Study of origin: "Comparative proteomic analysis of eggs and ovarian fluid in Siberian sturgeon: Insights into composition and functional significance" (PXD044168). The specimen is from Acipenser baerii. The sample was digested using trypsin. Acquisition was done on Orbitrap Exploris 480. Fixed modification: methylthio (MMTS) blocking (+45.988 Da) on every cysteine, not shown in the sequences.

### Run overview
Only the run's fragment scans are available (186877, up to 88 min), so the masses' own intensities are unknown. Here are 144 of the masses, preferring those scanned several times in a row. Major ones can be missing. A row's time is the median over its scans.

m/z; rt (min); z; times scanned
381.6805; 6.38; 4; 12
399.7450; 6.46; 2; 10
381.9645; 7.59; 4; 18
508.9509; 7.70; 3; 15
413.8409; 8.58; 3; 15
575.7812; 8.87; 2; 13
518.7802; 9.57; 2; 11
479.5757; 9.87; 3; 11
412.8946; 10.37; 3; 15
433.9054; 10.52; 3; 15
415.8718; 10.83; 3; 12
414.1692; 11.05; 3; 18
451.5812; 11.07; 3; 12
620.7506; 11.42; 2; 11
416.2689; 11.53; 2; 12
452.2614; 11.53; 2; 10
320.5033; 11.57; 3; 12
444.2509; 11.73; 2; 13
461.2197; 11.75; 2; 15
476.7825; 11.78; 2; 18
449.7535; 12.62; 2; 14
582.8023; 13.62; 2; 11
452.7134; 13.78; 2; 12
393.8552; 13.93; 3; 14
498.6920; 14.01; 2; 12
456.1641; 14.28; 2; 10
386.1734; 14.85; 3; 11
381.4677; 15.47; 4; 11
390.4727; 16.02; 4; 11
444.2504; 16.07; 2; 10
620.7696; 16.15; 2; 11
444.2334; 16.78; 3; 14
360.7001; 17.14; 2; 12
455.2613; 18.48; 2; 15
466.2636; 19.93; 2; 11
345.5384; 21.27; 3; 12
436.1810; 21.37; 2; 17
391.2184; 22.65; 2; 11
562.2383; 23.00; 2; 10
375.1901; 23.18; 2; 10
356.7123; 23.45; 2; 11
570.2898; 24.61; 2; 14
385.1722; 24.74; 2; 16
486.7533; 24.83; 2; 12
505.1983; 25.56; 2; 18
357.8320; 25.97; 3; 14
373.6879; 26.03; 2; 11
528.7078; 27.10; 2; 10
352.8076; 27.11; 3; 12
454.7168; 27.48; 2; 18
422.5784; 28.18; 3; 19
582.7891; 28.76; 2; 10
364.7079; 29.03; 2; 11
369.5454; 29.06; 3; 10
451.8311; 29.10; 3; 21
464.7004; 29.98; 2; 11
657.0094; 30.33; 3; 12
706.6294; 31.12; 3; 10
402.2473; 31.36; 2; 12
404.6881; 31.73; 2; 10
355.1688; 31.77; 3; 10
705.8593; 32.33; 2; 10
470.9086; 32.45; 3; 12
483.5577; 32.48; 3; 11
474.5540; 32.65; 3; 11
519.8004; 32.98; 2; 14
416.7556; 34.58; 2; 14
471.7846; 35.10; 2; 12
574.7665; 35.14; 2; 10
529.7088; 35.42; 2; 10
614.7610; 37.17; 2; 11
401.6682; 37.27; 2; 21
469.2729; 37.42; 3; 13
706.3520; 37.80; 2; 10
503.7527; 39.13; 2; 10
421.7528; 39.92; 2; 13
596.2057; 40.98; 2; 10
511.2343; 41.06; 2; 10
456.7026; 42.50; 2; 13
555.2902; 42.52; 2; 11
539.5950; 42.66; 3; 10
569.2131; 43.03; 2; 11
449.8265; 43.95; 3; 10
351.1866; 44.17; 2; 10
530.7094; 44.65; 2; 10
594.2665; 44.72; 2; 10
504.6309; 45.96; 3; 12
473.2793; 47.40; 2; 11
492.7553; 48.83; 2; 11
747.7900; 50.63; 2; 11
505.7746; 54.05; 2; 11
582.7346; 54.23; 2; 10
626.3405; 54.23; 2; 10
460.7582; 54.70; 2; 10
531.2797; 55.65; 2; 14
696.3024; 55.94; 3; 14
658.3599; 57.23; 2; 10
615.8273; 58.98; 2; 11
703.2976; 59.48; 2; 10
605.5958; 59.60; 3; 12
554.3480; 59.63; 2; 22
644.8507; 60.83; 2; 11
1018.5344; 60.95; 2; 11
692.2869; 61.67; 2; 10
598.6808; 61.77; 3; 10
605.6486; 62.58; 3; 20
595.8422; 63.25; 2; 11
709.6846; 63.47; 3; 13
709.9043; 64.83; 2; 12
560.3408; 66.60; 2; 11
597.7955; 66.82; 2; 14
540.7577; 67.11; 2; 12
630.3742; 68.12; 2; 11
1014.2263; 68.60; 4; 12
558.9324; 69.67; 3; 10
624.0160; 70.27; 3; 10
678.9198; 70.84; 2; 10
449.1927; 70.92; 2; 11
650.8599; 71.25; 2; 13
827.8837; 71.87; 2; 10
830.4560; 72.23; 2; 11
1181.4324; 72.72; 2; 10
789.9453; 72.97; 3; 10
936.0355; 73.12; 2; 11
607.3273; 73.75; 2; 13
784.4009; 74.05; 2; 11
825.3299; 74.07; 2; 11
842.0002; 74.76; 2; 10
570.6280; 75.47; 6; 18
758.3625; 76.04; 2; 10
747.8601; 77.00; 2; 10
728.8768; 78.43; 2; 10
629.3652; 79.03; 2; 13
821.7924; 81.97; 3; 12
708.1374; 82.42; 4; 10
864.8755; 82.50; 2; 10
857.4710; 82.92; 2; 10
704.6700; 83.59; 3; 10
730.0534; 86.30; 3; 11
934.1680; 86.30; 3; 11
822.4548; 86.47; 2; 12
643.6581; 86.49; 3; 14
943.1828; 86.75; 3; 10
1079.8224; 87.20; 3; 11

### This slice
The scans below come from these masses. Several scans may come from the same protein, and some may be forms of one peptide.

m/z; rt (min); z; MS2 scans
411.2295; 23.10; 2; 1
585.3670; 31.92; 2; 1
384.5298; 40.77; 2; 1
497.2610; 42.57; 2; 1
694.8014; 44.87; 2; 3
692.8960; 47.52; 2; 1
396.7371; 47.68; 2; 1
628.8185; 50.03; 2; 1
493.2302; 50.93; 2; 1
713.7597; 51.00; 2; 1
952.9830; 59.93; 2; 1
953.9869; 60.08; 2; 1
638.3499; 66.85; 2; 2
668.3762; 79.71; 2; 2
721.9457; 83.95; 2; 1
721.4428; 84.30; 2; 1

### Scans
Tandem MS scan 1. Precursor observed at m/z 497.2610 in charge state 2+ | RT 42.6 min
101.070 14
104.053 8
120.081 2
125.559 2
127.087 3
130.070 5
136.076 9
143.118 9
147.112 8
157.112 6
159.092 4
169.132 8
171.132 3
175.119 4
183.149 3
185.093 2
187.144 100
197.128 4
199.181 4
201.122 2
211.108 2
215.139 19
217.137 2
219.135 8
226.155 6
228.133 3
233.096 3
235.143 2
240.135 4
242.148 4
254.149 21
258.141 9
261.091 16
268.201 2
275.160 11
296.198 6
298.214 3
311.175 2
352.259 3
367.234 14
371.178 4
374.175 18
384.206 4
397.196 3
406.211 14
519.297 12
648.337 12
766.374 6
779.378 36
Match: TLMEIMQK (leaning)
Source protein: Insulin-like growth factor 2 mRNA-binding protein 3 isoform X1 (IGF2BP3, A0AAD8LRQ9, Acipenser oxyrinchus), if the peptide is right
Assignments:
101.070 14 imm(Q)
104.053 8 imm(M)
120.081 2 ?
125.559 2 ?
127.087 3 ?
130.070 5 ?
136.076 9 ?
143.118 9 ?
147.112 8 y1
157.112 6 ?
159.092 4 ?
169.132 8 ?
171.132 3 ?
175.119 4 ?
183.149 3 ?
185.093 2 ?
187.144 100 a2
197.128 4 b2-H2O
199.181 4 ?
201.122 2 ?
211.108 2 ?
215.139 19 b2
217.137 2 ?
219.135 8 ?
226.155 6 ?
228.133 3 ?
233.096 3 int ME-CO
235.143 2 ?
240.135 4 ?
242.148 4 ?
254.149 21 ?
258.141 9 y2-NH3
261.091 16 int ME
268.201 2 ?
275.160 11 ?
296.198 6 ?
298.214 3 ?
311.175 2 ?
352.259 3 ?
367.234 14 ?
371.178 4 ?
374.175 18 int LME
384.206 4 ?
397.196 3 ?
406.211 14 y3
519.297 12 y4
648.337 12 y5
766.374 6 ?
779.378 36 y6

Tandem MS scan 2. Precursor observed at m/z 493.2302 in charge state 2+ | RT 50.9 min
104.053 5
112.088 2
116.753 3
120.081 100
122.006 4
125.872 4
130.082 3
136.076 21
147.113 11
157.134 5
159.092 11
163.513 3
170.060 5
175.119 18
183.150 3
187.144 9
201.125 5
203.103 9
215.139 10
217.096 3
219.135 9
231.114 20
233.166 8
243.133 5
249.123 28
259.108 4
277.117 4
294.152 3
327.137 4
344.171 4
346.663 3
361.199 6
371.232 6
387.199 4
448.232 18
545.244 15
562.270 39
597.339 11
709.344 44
Match: EFFNSWR (confident)
Source protein: Mucin-6 (EOD39_8227, A0A444U4I6, Acipenser ruthenus)
Assignments:
104.053 5 ?
112.088 2 imm(R-NH3)
116.753 3 ?
120.081 100 imm(F)
122.006 4 ?
125.872 4 ?
130.082 3 ?
136.076 21 ?
147.113 11 ?
157.134 5 ?
159.092 11 imm(W)
163.513 3 ?
170.060 5 ?
175.119 18 y1
183.150 3 ?
187.144 9 ?
201.125 5 ?
203.103 9 ?
215.139 10 ?
217.096 3 ?
219.135 9 ?
231.114 20 ?
233.166 8 ?
243.133 5 ?
249.123 28 a2
259.108 4 b2-H2O
277.117 4 b2
294.152 3 ?
327.137 4 ?
344.171 4 y2-NH3
346.663 3 y5-NH3 2+
361.199 6 y2
371.232 6 ?
387.199 4 ?
448.232 18 y3
545.244 15 y4-NH3
562.270 39 y4
597.339 11 ?
709.344 44 y5

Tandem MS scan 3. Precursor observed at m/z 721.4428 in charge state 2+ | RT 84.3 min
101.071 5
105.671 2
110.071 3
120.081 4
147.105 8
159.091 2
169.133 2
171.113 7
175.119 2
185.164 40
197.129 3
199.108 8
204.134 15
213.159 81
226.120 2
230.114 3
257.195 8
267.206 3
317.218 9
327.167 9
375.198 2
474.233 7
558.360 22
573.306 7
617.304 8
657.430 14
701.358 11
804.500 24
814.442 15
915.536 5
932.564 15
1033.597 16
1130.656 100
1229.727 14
Match: VLVPTQFVGAIIGK (confident)
Source protein: Insulin-like growth factor 2 mRNA-binding protein 3 isoform X1 (IGF2BP3, A0AAD8LRQ9, Acipenser oxyrinchus)
Assignments:
101.071 5 imm(Q)
105.671 2 ?
110.071 3 ?
120.081 4 imm(F)
147.105 8 ?
159.091 2 ?
169.133 2 int VP-CO
171.113 7 int IG
175.119 2 ?
185.164 40 a2
197.129 3 int VP
199.108 8 int PT
204.134 15 y2
213.159 81 b2
226.120 2 ?
230.114 3 int TQ
257.195 8 ?
267.206 3 ?
317.218 9 y3
327.167 9 int PTQ
375.198 2 ?
474.233 7 int PTQF
558.360 22 y6
573.306 7 int PTQFV
617.304 8 ?
657.430 14 y7
701.358 11 ?
804.500 24 y8
814.442 15 ?
915.536 5 y9-NH3
932.564 15 y9
1033.597 16 y10
1130.656 100 y11
1229.727 14 y12

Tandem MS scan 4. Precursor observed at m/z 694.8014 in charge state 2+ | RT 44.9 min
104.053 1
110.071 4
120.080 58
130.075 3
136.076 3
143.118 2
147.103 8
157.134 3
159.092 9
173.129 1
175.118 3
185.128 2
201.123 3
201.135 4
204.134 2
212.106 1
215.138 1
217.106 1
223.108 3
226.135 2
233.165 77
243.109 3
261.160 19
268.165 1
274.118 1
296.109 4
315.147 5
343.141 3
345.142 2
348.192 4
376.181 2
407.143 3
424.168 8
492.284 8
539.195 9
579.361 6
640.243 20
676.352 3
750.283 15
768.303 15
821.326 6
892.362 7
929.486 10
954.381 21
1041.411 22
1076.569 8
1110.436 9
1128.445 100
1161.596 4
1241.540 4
Match: FISSWQTDQCK (confident)
Source protein: Mucin-6 (EOD39_8227, A0A444U4I6, Acipenser ruthenus)
Assignments:
104.053 1 ?
110.071 4 ?
120.080 58 imm(F)
130.075 3 ?
136.076 3 ?
143.118 2 ?
147.103 8 ?
157.134 3 ?
159.092 9 imm(W)
173.129 1 int IS-CO
175.118 3 ?
185.128 2 ?
201.123 3 int IS
201.135 4 ?
204.134 2 ?
212.106 1 ?
215.138 1 ?
217.106 1 ?
223.108 3 ?
226.135 2 ?
233.165 77 a2
243.109 3 ?
261.160 19 b2
268.165 1 ?
274.118 1 int SW
296.109 4 y2
315.147 5 int WQ
343.141 3 ?
345.142 2 int QTD
348.192 4 b3
376.181 2 ?
407.143 3 y3-NH3
424.168 8 y3
492.284 8 ?
539.195 9 y4
579.361 6 ?
640.243 20 y5
676.352 3 ?
750.283 15 ?
768.303 15 y6
821.326 6 ?
892.362 7 ?
929.486 10 ?
954.381 21 y7
1041.411 22 y8
1076.569 8 ?
1110.436 9 y9-H2O
1128.445 100 y9
1161.596 4 ?
1241.540 4 y10

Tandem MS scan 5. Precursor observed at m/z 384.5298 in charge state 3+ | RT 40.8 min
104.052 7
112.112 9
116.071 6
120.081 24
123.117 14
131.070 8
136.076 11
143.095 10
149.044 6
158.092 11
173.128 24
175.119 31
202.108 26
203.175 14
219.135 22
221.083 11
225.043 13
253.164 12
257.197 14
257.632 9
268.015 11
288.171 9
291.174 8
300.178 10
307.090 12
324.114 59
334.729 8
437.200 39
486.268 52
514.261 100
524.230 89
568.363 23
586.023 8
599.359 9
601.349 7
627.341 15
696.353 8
Match: IRDELSLCR isolated at M+1 (confident)
Source protein: Dipeptidyl peptidase 2 (EOD39_19074, A0A444UZA8, Acipenser ruthenus)
Assignments:
104.052 7 ?
112.112 9 ?
116.071 6 ?
120.081 24 ?
123.117 14 ?
131.070 8 ?
136.076 11 ?
143.095 10 ?
149.044 6 ?
158.092 11 y1-NH3
173.128 24 ?
175.119 31 y1
202.108 26 ?
203.175 14 ?
219.135 22 ?
221.083 11 ?
225.043 13 ?
253.164 12 b2-NH3
257.197 14 ?
257.632 9 b4 2+
268.015 11 ?
288.171 9 ?
291.174 8 ?
300.178 10 ?
307.090 12 y2-NH3
324.114 59 y2
334.729 8 ?
437.200 39 y3
486.268 52 a4
514.261 100 b4
524.230 89 y4
568.363 23 ?
586.023 8 ?
599.359 9 ?
601.349 7 ?
627.341 15 b5
696.353 8 ?

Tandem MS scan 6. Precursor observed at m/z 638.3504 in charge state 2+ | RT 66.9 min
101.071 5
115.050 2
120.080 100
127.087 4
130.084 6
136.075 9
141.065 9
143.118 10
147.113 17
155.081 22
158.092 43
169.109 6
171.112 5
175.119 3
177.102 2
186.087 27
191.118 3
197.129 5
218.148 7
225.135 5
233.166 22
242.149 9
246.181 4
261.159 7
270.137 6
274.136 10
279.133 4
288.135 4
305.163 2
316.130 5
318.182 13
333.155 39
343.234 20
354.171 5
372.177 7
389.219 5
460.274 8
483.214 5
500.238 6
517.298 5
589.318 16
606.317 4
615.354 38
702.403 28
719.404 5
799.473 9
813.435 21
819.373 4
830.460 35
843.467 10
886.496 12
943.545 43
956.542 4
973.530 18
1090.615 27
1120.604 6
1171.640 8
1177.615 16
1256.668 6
Match: NAFLQIEELAK (confident)
Source protein: Dipeptidyl peptidase 2 (EOD39_19074, A0A444UZA8, Acipenser ruthenus)
Assignments:
101.071 5 imm(Q)
115.050 2 ?
120.080 100 imm(F)
127.087 4 ?
130.084 6 y1-NH3
136.075 9 ?
141.065 9 ?
143.118 10 ?
147.113 17 y1
155.081 22 ?
158.092 43 a2
169.109 6 ?
171.112 5 ?
175.119 3 ?
177.102 2 ?
186.087 27 b2
191.118 3 ?
197.129 5 ?
218.148 7 y2
225.135 5 ?
233.166 22 int FL-CO
242.149 9 int LQ
246.181 4 ?
261.159 7 int FL
270.137 6 ?
274.136 10 ?
279.133 4 ?
288.135 4 ?
305.163 2 a3
316.130 5 b3-NH3
318.182 13 ?
333.155 39 b3
343.234 20 ?
354.171 5 ?
372.177 7 int IEE
389.219 5 int FLQ
460.274 8 y4
483.214 5 ?
500.238 6 int QIEE
517.298 5 ?
589.318 16 y5
606.317 4 ?
615.354 38 ?
702.403 28 y6
719.404 5 ?
799.473 9 ?
813.435 21 y7-NH3
819.373 4 ?
830.460 35 y7
843.467 10 ?
886.496 12 ?
943.545 43 y8
956.542 4 ?
973.530 18 ?
1090.615 27 y9
1120.604 6 ?
1171.640 8 ?
1177.615 16 ?
1256.668 6 ?

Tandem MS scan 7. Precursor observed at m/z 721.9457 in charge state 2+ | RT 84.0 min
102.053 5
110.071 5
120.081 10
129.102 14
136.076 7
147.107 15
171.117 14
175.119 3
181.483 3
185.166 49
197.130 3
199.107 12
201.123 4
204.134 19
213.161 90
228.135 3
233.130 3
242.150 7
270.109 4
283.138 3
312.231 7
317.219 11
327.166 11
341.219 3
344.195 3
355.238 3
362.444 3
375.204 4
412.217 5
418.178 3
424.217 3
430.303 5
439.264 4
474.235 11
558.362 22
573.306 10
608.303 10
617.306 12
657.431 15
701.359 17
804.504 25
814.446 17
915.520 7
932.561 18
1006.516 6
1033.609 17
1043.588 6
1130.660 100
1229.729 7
Match: VLVPTQFVGAIIGK isolated at M+1 (confident)
Source protein: Insulin-like growth factor 2 mRNA-binding protein 3 isoform X1 (IGF2BP3, A0AAD8LRQ9, Acipenser oxyrinchus)
Assignments:
102.053 5 ?
110.071 5 ?
120.081 10 imm(F)
129.102 14 y1-H2O
136.076 7 ?
147.107 15 ?
171.117 14 ?
175.119 3 ?
181.483 3 ?
185.166 49 a2
197.130 3 int VP
199.107 12 int PT
201.123 4 ?
204.134 19 y2
213.161 90 b2
228.135 3 int VGA
233.130 3 ?
242.150 7 int GAI
270.109 4 ?
283.138 3 ?
312.231 7 b3
317.219 11 y3
327.166 11 int PTQ
341.219 3 int VGAI
344.195 3 ?
355.238 3 int GAII
362.444 3 ?
375.204 4 int QFV
412.217 5 ?
418.178 3 ?
424.217 3 ?
430.303 5 y4
439.264 4 ?
474.235 11 int PTQF
558.362 22 y6
573.306 10 int PTQFV
608.303 10 ?
617.306 12 ?
657.431 15 y7
701.359 17 ?
804.504 25 y8
814.446 17 ?
915.520 7 ?
932.561 18 y9
1006.516 6 ?
1033.609 17 y10
1043.588 6 ?
1130.660 100 y11
1229.729 7 y12

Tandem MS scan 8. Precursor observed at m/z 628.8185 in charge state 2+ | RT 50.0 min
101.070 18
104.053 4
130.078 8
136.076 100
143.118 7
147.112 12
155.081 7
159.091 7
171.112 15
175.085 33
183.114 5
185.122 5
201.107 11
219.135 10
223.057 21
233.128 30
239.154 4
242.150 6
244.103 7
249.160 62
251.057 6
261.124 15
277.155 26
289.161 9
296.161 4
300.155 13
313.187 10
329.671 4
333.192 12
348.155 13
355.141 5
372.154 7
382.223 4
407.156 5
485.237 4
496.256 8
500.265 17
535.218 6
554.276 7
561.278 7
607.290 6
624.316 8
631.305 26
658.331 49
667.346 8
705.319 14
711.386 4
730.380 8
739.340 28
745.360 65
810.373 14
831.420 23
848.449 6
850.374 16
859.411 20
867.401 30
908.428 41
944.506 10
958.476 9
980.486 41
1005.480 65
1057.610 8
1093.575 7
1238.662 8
Match: YLIQDQYWK (confident)
Source protein: Dipeptidyl peptidase 2 (EOD39_19074, A0A444UZA8, Acipenser ruthenus)
Assignments:
101.070 18 imm(Q)
104.053 4 ?
130.078 8 ?
136.076 100 imm(Y)
143.118 7 ?
147.112 12 y1
155.081 7 ?
159.091 7 imm(W)
171.112 15 ?
175.085 33 ?
183.114 5 ?
185.122 5 ?
201.107 11 ?
219.135 10 ?
223.057 21 ?
233.128 30 ?
239.154 4 ?
242.150 6 ?
244.103 7 ?
249.160 62 a2
251.057 6 ?
261.124 15 ?
277.155 26 b2
289.161 9 ?
296.161 4 ?
300.155 13 ?
313.187 10 ?
329.671 4 ?
333.192 12 y2
348.155 13 ?
355.141 5 ?
372.154 7 int QDQ
382.223 4 ?
407.156 5 int DQY
485.237 4 int IQDQ
496.256 8 y3
500.265 17 ?
535.218 6 int QDQY
554.276 7 ?
561.278 7 ?
607.290 6 y4-NH3
624.316 8 y4
631.305 26 ?
658.331 49 ?
667.346 8 ?
705.319 14 ?
711.386 4 ?
730.380 8 ?
739.340 28 y5
745.360 65 ?
810.373 14 ?
831.420 23 ?
848.449 6 ?
850.374 16 y6-NH3
859.411 20 ?
867.401 30 y6
908.428 41 ?
944.506 10 ?
958.476 9 ?
980.486 41 y7
1005.480 65 ?
1057.610 8 ?
1093.575 7 y8
1238.662 8 ?
Looks chimeric with: VAEVLDMPPMR (2+), giving 171.112 [b2] | 300.155 [b3] | 500.265 [y4] | 631.305 [y5] | 859.411 [y7]

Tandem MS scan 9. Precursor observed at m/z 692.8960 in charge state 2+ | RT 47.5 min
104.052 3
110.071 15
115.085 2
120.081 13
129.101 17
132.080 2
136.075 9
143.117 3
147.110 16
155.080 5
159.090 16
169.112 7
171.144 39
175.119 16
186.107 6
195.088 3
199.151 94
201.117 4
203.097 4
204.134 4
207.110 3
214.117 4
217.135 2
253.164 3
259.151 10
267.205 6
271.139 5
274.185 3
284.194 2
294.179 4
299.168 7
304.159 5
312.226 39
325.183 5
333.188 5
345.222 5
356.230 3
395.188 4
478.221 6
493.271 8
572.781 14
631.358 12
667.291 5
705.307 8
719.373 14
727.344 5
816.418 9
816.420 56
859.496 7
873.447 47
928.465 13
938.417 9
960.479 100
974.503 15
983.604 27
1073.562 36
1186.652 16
Match: VVIISGPPEAQFK (confident)
Source protein: a variant or close relative of Insulin-like growth factor 2 mRNA-binding protein 3 isoform X1 (IGF2BP3, A0AAD8LRQ9, Acipenser oxyrinchus)
Assignments:
104.052 3 ?
110.071 15 ?
115.085 2 ?
120.081 13 imm(F)
129.101 17 y1-H2O
132.080 2 ?
136.075 9 ?
143.117 3 ?
147.110 16 ?
155.080 5 int GP
159.090 16 ?
169.112 7 ?
171.144 39 ?
175.119 16 ?
186.107 6 ?
195.088 3 ?
199.151 94 ?
201.117 4 ?
203.097 4 ?
204.134 4 ?
207.110 3 ?
214.117 4 ?
217.135 2 ?
253.164 3 ?
259.151 10 ?
267.205 6 ?
271.139 5 ?
274.185 3 ?
284.194 2 ?
294.179 4 y2
299.168 7 ?
304.159 5 ?
312.226 39 b3
325.183 5 ?
333.188 5 ?
345.222 5 ?
356.230 3 ?
395.188 4 ?
478.221 6 ?
493.271 8 y4
572.781 14 ?
631.358 12 ?
667.291 5 ?
705.307 8 ?
719.373 14 y6
727.344 5 ?
816.418 9 ?
816.420 56 y7
859.496 7 ?
873.447 47 y8
928.465 13 ?
938.417 9 ?
960.479 100 y9
974.503 15 ?
983.604 27 ?
1073.562 36 y10
1186.652 16 y11

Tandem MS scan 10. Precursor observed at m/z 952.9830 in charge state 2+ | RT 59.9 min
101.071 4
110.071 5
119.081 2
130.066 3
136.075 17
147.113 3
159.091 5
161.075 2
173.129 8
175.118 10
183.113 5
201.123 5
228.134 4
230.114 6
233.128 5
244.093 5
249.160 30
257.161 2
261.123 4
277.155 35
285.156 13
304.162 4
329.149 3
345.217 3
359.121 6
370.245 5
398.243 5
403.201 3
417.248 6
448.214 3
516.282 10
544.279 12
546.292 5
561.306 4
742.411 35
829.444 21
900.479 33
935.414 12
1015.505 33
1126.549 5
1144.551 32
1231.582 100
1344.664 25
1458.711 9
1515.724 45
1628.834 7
Match: LYIGNLSEDASPVELER (confident)
Source protein: Insulin-like growth factor 2 mRNA-binding protein 3 isoform X1 (IGF2BP3, A0AAD8LRQ9, Acipenser oxyrinchus)
Assignments:
101.071 4 ?
110.071 5 ?
119.081 2 ?
130.066 3 ?
136.075 17 imm(Y)
147.113 3 ?
159.091 5 ?
161.075 2 ?
173.129 8 int LS-CO
175.118 10 y1
183.113 5 int LS-H2O
201.123 5 int LS
228.134 4 int NL
230.114 6 ?
233.128 5 ?
244.093 5 ?
249.160 30 a2
257.161 2 ?
261.123 4 ?
277.155 35 b2
285.156 13 int IGN
304.162 4 y2
329.149 3 ?
345.217 3 ?
359.121 6 ?
370.245 5 ?
398.243 5 int IGNL
403.201 3 ?
417.248 6 y3
448.214 3 ?
516.282 10 ?
544.279 12 b5-NH3
546.292 5 y4
561.306 4 b5
742.411 35 y6
829.444 21 y7
900.479 33 y8
935.414 12 ?
1015.505 33 y9
1126.549 5 y10-H2O
1144.551 32 y10
1231.582 100 y11
1344.664 25 y12
1458.711 9 y13
1515.724 45 y14
1628.834 7 ?

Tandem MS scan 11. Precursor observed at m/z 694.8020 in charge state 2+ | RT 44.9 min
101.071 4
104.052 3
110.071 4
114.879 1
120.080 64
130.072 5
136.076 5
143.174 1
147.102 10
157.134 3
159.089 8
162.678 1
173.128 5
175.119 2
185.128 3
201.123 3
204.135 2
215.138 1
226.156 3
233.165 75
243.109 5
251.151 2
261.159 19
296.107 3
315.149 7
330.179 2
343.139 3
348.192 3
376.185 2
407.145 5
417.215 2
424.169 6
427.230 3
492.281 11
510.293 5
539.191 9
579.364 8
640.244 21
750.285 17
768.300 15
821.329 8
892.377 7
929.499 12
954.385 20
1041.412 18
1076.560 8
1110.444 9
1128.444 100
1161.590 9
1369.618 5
Same precursor as scan 4 and at about the same time. Recurring here: scan 4's y2, y3, y4, y5, y6, y7, y8 and y9.
Match: FISSWQTDQCK (confident)
Source protein: Mucin-6 (EOD39_8227, A0A444U4I6, Acipenser ruthenus)
Assignments:
101.071 4 imm(Q)
104.052 3 ?
110.071 4 ?
114.879 1 ?
120.080 64 imm(F)
130.072 5 ?
136.076 5 ?
143.174 1 ?
147.102 10 ?
157.134 3 ?
159.089 8 imm(W)
162.678 1 ?
173.128 5 int IS-CO
175.119 2 ?
185.128 3 ?
201.123 3 int IS
204.135 2 ?
215.138 1 ?
226.156 3 ?
233.165 75 a2
243.109 5 ?
251.151 2 ?
261.159 19 b2
296.107 3 y2
315.149 7 ?
330.179 2 b3-H2O
343.139 3 ?
348.192 3 b3
376.185 2 ?
407.145 5 y3-NH3
417.215 2 b4-H2O
424.169 6 y3
427.230 3 ?
492.281 11 ?
510.293 5 ?
539.191 9 y4
579.364 8 ?
640.244 21 y5
750.285 17 y6-H2O
768.300 15 y6
821.329 8 ?
892.377 7 ?
929.499 12 ?
954.385 20 y7
1041.412 18 y8
1076.560 8 ?
1110.444 9 y9-H2O
1128.444 100 y9
1161.590 9 ?
1369.618 5 ?

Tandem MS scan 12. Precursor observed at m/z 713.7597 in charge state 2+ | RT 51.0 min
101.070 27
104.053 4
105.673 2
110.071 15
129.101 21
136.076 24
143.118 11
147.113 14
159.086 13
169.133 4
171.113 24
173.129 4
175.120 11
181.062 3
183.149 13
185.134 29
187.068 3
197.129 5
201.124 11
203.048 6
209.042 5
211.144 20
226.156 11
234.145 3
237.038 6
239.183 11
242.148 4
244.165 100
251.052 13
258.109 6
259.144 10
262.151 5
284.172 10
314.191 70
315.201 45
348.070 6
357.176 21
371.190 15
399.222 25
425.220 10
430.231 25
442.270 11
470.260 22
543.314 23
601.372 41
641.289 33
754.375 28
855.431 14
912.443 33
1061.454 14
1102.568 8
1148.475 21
Match: ECSCGTLSEYSR (confident)
Source protein: Mucin-6 (EOD39_8227, A0A444U4I6, Acipenser ruthenus)
Assignments:
101.070 27 ?
104.053 4 ?
105.673 2 ?
110.071 15 ?
129.101 21 ?
136.076 24 imm(Y)
143.118 11 ?
147.113 14 ?
159.086 13 ?
169.133 4 ?
171.113 24 ?
173.129 4 ?
175.120 11 y1
181.062 3 ?
183.149 13 ?
185.134 29 ?
187.068 3 ?
197.129 5 ?
201.124 11 ?
203.048 6 ?
209.042 5 ?
211.144 20 ?
226.156 11 ?
234.145 3 ?
237.038 6 ?
239.183 11 ?
242.148 4 ?
244.165 100 ?
251.052 13 a2
258.109 6 ?
259.144 10 ?
262.151 5 y2
284.172 10 ?
314.191 70 ?
315.201 45 ?
348.070 6 b3-H2O
357.176 21 ?
371.190 15 ?
399.222 25 ?
425.220 10 y3
430.231 25 ?
442.270 11 ?
470.260 22 ?
543.314 23 ?
601.372 41 ?
641.289 33 y5
754.375 28 y6
855.431 14 y7
912.443 33 y8
1061.454 14 y9
1102.568 8 ?
1148.475 21 y10

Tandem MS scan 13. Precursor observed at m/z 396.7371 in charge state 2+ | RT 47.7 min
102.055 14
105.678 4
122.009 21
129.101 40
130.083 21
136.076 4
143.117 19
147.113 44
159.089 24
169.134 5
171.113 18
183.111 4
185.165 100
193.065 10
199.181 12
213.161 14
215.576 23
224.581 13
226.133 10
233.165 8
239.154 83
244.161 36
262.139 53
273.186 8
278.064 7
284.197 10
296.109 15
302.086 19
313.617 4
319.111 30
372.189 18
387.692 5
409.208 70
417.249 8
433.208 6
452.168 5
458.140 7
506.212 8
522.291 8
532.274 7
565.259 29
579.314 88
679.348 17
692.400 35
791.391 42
Match: VLGIFDK isolated at M+1 (confident)
Source protein: Mucin-6 (EOD39_8227, A0A444U4I6, Acipenser ruthenus)
Assignments:
102.055 14 ?
105.678 4 ?
122.009 21 ?
129.101 40 y1-H2O
130.083 21 ?
136.076 4 ?
143.117 19 int LG-CO
147.113 44 y1
159.089 24 ?
169.134 5 ?
171.113 18 int LG
183.111 4 ?
185.165 100 a2
193.065 10 ?
199.181 12 ?
213.161 14 b2
215.576 23 ?
224.581 13 ?
226.133 10 ?
233.165 8 ?
239.154 83 ?
244.161 36 ?
262.139 53 y2
273.186 8 ?
278.064 7 ?
284.197 10 int LGI
296.109 15 ?
302.086 19 ?
313.617 4 ?
319.111 30 ?
372.189 18 ?
387.692 5 ?
409.208 70 y3
417.249 8 ?
433.208 6 int GIFD
452.168 5 ?
458.140 7 ?
506.212 8 ?
522.291 8 y4
532.274 7 ?
565.259 29 ?
579.314 88 y5
679.348 17 ?
692.400 35 y6
791.391 42 ?

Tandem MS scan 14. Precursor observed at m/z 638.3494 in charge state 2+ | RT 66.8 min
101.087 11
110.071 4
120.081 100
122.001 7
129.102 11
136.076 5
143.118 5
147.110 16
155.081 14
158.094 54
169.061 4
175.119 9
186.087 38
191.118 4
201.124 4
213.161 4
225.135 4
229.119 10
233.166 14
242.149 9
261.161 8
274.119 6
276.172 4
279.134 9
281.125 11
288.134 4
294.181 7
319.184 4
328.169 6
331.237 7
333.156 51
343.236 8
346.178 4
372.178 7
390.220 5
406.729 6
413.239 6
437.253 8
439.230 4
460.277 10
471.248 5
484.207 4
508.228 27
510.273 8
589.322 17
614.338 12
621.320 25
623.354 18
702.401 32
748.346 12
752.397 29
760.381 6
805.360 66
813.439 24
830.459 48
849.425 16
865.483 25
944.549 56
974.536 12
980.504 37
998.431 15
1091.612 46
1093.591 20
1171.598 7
Same precursor as scan 6 and at about the same time. Recurring here: scan 6's b2, b3, y1, y4, y5, y6 and y7.
Match: NAFLQIEELAK (confident)
Source protein: Dipeptidyl peptidase 2 (EOD39_19074, A0A444UZA8, Acipenser ruthenus)
Assignments:
101.087 11 ?
110.071 4 ?
120.081 100 imm(F)
122.001 7 ?
129.102 11 y1-H2O
136.076 5 ?
143.118 5 ?
147.110 16 y1
155.081 14 ?
158.094 54 a2
169.061 4 b2-NH3
175.119 9 ?
186.087 38 b2
191.118 4 ?
201.124 4 y2-NH3
213.161 4 ?
225.135 4 ?
229.119 10 ?
233.166 14 ?
242.149 9 ?
261.161 8 ?
274.119 6 ?
276.172 4 ?
279.134 9 ?
281.125 11 ?
288.134 4 ?
294.181 7 ?
319.184 4 ?
328.169 6 ?
331.237 7 y3
333.156 51 b3
343.236 8 ?
346.178 4 ?
372.178 7 int IEE
390.220 5 ?
406.729 6 y7-H2O 2+
413.239 6 ?
437.253 8 ?
439.230 4 ?
460.277 10 y4
471.248 5 ?
484.207 4 ?
508.228 27 ?
510.273 8 ?
589.322 17 y5
614.338 12 ?
621.320 25 ?
623.354 18 ?
702.401 32 y6
748.346 12 ?
752.397 29 ?
760.381 6 ?
805.360 66 ?
813.439 24 y7-NH3
830.459 48 y7
849.425 16 ?
865.483 25 ?
944.549 56 ?
974.536 12 ?
980.504 37 ?
998.431 15 ?
1091.612 46 ?
1093.591 20 ?
1171.598 7 ?

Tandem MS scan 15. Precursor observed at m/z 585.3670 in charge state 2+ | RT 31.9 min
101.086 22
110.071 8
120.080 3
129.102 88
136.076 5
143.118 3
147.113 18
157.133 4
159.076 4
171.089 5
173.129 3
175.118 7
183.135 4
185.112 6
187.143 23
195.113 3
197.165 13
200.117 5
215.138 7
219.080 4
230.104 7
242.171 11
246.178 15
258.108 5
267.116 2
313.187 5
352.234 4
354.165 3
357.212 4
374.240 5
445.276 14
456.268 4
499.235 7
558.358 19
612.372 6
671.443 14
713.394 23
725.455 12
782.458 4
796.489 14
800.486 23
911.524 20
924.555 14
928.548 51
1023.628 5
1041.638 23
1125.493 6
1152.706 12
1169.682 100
Match: KIQEILAQVK (confident)
Source protein: Insulin-like growth factor 2 mRNA-binding protein 3 isoform X1 (IGF2BP3, A0AAD8LRQ9, Acipenser oxyrinchus)
Assignments:
101.086 22 ?
110.071 8 ?
120.080 3 ?
129.102 88 y1-H2O
136.076 5 ?
143.118 3 ?
147.113 18 y1
157.133 4 ?
159.076 4 ?
171.089 5 ?
173.129 3 ?
175.118 7 ?
183.135 4 ?
185.112 6 ?
187.143 23 ?
195.113 3 ?
197.165 13 ?
200.117 5 ?
215.138 7 ?
219.080 4 ?
230.104 7 ?
242.171 11 ?
246.178 15 y2
258.108 5 ?
267.116 2 ?
313.187 5 int LAQ
352.234 4 b3-H2O
354.165 3 ?
357.212 4 y3-NH3
374.240 5 y3
445.276 14 y4
456.268 4 y8-NH3 2+
499.235 7 ?
558.358 19 y5
612.372 6 b5
671.443 14 y6
713.394 23 ?
725.455 12 b6
782.458 4 ?
796.489 14 b7
800.486 23 y7
911.524 20 y8-NH3
924.555 14 b8
928.548 51 y8
1023.628 5 b9
1041.638 23 y9
1125.493 6 ?
1152.706 12 ?
1169.682 100 ?

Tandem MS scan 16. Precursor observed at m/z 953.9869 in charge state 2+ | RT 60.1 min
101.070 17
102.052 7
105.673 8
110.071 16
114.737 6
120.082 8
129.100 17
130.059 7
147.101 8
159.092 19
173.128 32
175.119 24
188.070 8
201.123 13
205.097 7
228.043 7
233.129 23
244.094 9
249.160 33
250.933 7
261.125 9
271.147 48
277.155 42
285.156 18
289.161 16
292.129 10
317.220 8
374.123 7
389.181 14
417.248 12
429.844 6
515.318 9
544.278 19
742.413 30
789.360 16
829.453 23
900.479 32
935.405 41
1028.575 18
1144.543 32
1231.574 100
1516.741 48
Match: LYIGNLSEDASPVELER isolated at M+2 (confident)
Source protein: Insulin-like growth factor 2 mRNA-binding protein 3 isoform X1 (IGF2BP3, A0AAD8LRQ9, Acipenser oxyrinchus)
Assignments:
101.070 17 ?
102.052 7 ?
105.673 8 ?
110.071 16 ?
114.737 6 ?
120.082 8 ?
129.100 17 ?
130.059 7 ?
147.101 8 ?
159.092 19 ?
173.128 32 int LS-CO
175.119 24 y1
188.070 8 ?
201.123 13 int LS
205.097 7 ?
228.043 7 ?
233.129 23 ?
244.094 9 ?
249.160 33 a2
250.933 7 ?
261.125 9 ?
271.147 48 ?
277.155 42 b2
285.156 18 int IGN
289.161 16 ?
292.129 10 ?
317.220 8 ?
374.123 7 ?
389.181 14 ?
417.248 12 y3
429.844 6 ?
515.318 9 ?
544.278 19 b5-NH3
742.413 30 y6
789.360 16 ?
829.453 23 y7
900.479 32 y8
935.405 41 ?
1028.575 18 ?
1144.543 32 y10
1231.574 100 y11
1516.741 48 ?

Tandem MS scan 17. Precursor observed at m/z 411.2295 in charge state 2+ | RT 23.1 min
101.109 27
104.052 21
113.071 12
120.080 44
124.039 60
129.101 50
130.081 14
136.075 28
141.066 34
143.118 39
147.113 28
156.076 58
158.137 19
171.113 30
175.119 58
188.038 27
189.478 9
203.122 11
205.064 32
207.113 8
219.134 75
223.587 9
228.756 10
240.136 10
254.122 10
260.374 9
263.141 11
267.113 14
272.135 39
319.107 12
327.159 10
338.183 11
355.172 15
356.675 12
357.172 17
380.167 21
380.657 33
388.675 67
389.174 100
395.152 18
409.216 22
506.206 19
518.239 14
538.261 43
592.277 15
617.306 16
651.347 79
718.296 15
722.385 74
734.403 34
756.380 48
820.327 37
Match: VALEAYR (confident)
Source protein: Histone H2B 1.2 (EOD39_10632, A0A662YVI2, Acipenser ruthenus)
Assignments:
101.109 27 ?
104.052 21 ?
113.071 12 ?
120.080 44 ?
124.039 60 ?
129.101 50 ?
130.081 14 ?
136.075 28 imm(Y)
141.066 34 ?
143.118 39 a2
147.113 28 ?
156.076 58 ?
158.137 19 ?
171.113 30 b2
175.119 58 y1
188.038 27 ?
189.478 9 ?
203.122 11 ?
205.064 32 ?
207.113 8 ?
219.134 75 ?
223.587 9 ?
228.756 10 ?
240.136 10 ?
254.122 10 ?
260.374 9 ?
263.141 11 ?
267.113 14 ?
272.135 39 ?
319.107 12 ?
327.159 10 ?
338.183 11 y2
355.172 15 ?
356.675 12 ?
357.172 17 ?
380.167 21 ?
380.657 33 ?
388.675 67 ?
389.174 100 ?
395.152 18 ?
409.216 22 y3
506.206 19 ?
518.239 14 ?
538.261 43 y4
592.277 15 ?
617.306 16 ?
651.347 79 y5
718.296 15 ?
722.385 74 y6
734.403 34 ?
756.380 48 ?
820.327 37 ?

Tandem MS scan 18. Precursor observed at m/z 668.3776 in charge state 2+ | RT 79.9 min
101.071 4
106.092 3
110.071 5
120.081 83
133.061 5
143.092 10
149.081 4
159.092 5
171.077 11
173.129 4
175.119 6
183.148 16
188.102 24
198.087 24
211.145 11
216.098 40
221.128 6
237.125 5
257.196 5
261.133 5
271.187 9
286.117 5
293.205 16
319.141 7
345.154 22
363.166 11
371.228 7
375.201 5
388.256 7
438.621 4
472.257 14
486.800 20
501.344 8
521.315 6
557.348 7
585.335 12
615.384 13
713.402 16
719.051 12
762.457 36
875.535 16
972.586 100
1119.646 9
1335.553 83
Match: NTFPLFNIQLK isolated at M+1 (confident)
Source protein: Mucin-6 (EOD39_8227, A0A444U4I6, Acipenser ruthenus)
Assignments:
101.071 4 imm(Q)
106.092 3 ?
110.071 5 ?
120.081 83 imm(F)
133.061 5 ?
143.092 10 ?
149.081 4 ?
159.092 5 ?
171.077 11 ?
173.129 4 ?
175.119 6 ?
183.148 16 int PL-CO
188.102 24 a2
198.087 24 b2-H2O
211.145 11 int PL
216.098 40 b2
221.128 6 ?
237.125 5 ?
257.196 5 ?
261.133 5 ?
271.187 9 ?
286.117 5 ?
293.205 16 ?
319.141 7 ?
345.154 22 b3-H2O
363.166 11 b3
371.228 7 y3-NH3
375.201 5 int LFN
388.256 7 y3
438.621 4 ?
472.257 14 int PLFN
486.800 20 y8 2+
501.344 8 y4
521.315 6 ?
557.348 7 ?
585.335 12 ?
615.384 13 y5
713.402 16 int PLFNIQ
719.051 12 ?
762.457 36 y6
875.535 16 y7
972.586 100 y8
1119.646 9 y9
1335.553 83 ?

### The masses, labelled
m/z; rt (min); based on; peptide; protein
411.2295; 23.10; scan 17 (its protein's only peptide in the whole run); VALEAYR; Histone H2B 1.2 (A0A662YVI2) (rests on one peptide)
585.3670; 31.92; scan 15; KIQEILAQVK; IGF2BP3
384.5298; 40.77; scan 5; IRDELSLCR isolated at M+1; Dipeptidyl peptidase 2 (A0A444UZA8)
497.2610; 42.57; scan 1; TLMEIMQK (uncertain); IGF2BP3, if the peptide is right
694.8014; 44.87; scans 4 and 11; FISSWQTDQCK; Mucin-6 (A0A444U4I6)
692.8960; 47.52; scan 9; VVIISGPPEAQFK; a variant or close relative of IGF2BP3
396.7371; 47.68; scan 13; VLGIFDK isolated at M+1; Mucin-6 (A0A444U4I6)
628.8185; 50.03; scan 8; YLIQDQYWK; Dipeptidyl peptidase 2 (A0A444UZA8)
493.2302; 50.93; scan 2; EFFNSWR; Mucin-6 (A0A444U4I6)
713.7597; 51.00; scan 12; ECSCGTLSEYSR; Mucin-6 (A0A444U4I6)
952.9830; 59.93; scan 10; LYIGNLSEDASPVELER; IGF2BP3
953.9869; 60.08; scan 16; LYIGNLSEDASPVELER isolated at M+2; IGF2BP3
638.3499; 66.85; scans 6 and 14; NAFLQIEELAK; Dipeptidyl peptidase 2 (A0A444UZA8)
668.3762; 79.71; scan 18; NTFPLFNIQLK isolated at M+1; Mucin-6 (A0A444U4I6)
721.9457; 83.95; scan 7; VLVPTQFVGAIIGK isolated at M+1; IGF2BP3
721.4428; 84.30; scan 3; VLVPTQFVGAIIGK; IGF2BP3

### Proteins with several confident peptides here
- Scans 2, 4, 11, 12, 13 and 18: 5 peptides of Mucin-6 (EOD39_8227, A0A444U4I6, Acipenser ruthenus). These scans cover residues 108-118, 550-561, 717-723, 840-850 and 1173-1179 of its 2583 residues.
- Scans 3, 7, 9, 10, 15 and 16: 4 peptides of Insulin-like growth factor 2 mRNA-binding protein 3 isoform X1 (IGF2BP3, A0AAD8LRQ9, Acipenser oxyrinchus) or of its close relatives. Scan 1 may belong here too.
- Scans 5, 6, 8 and 14: 3 peptides of Dipeptidyl peptidase 2 (EOD39_19074, A0A444UZA8, Acipenser ruthenus). These scans cover residues 81-89, 246-256 and 263-271 of its 341 residues.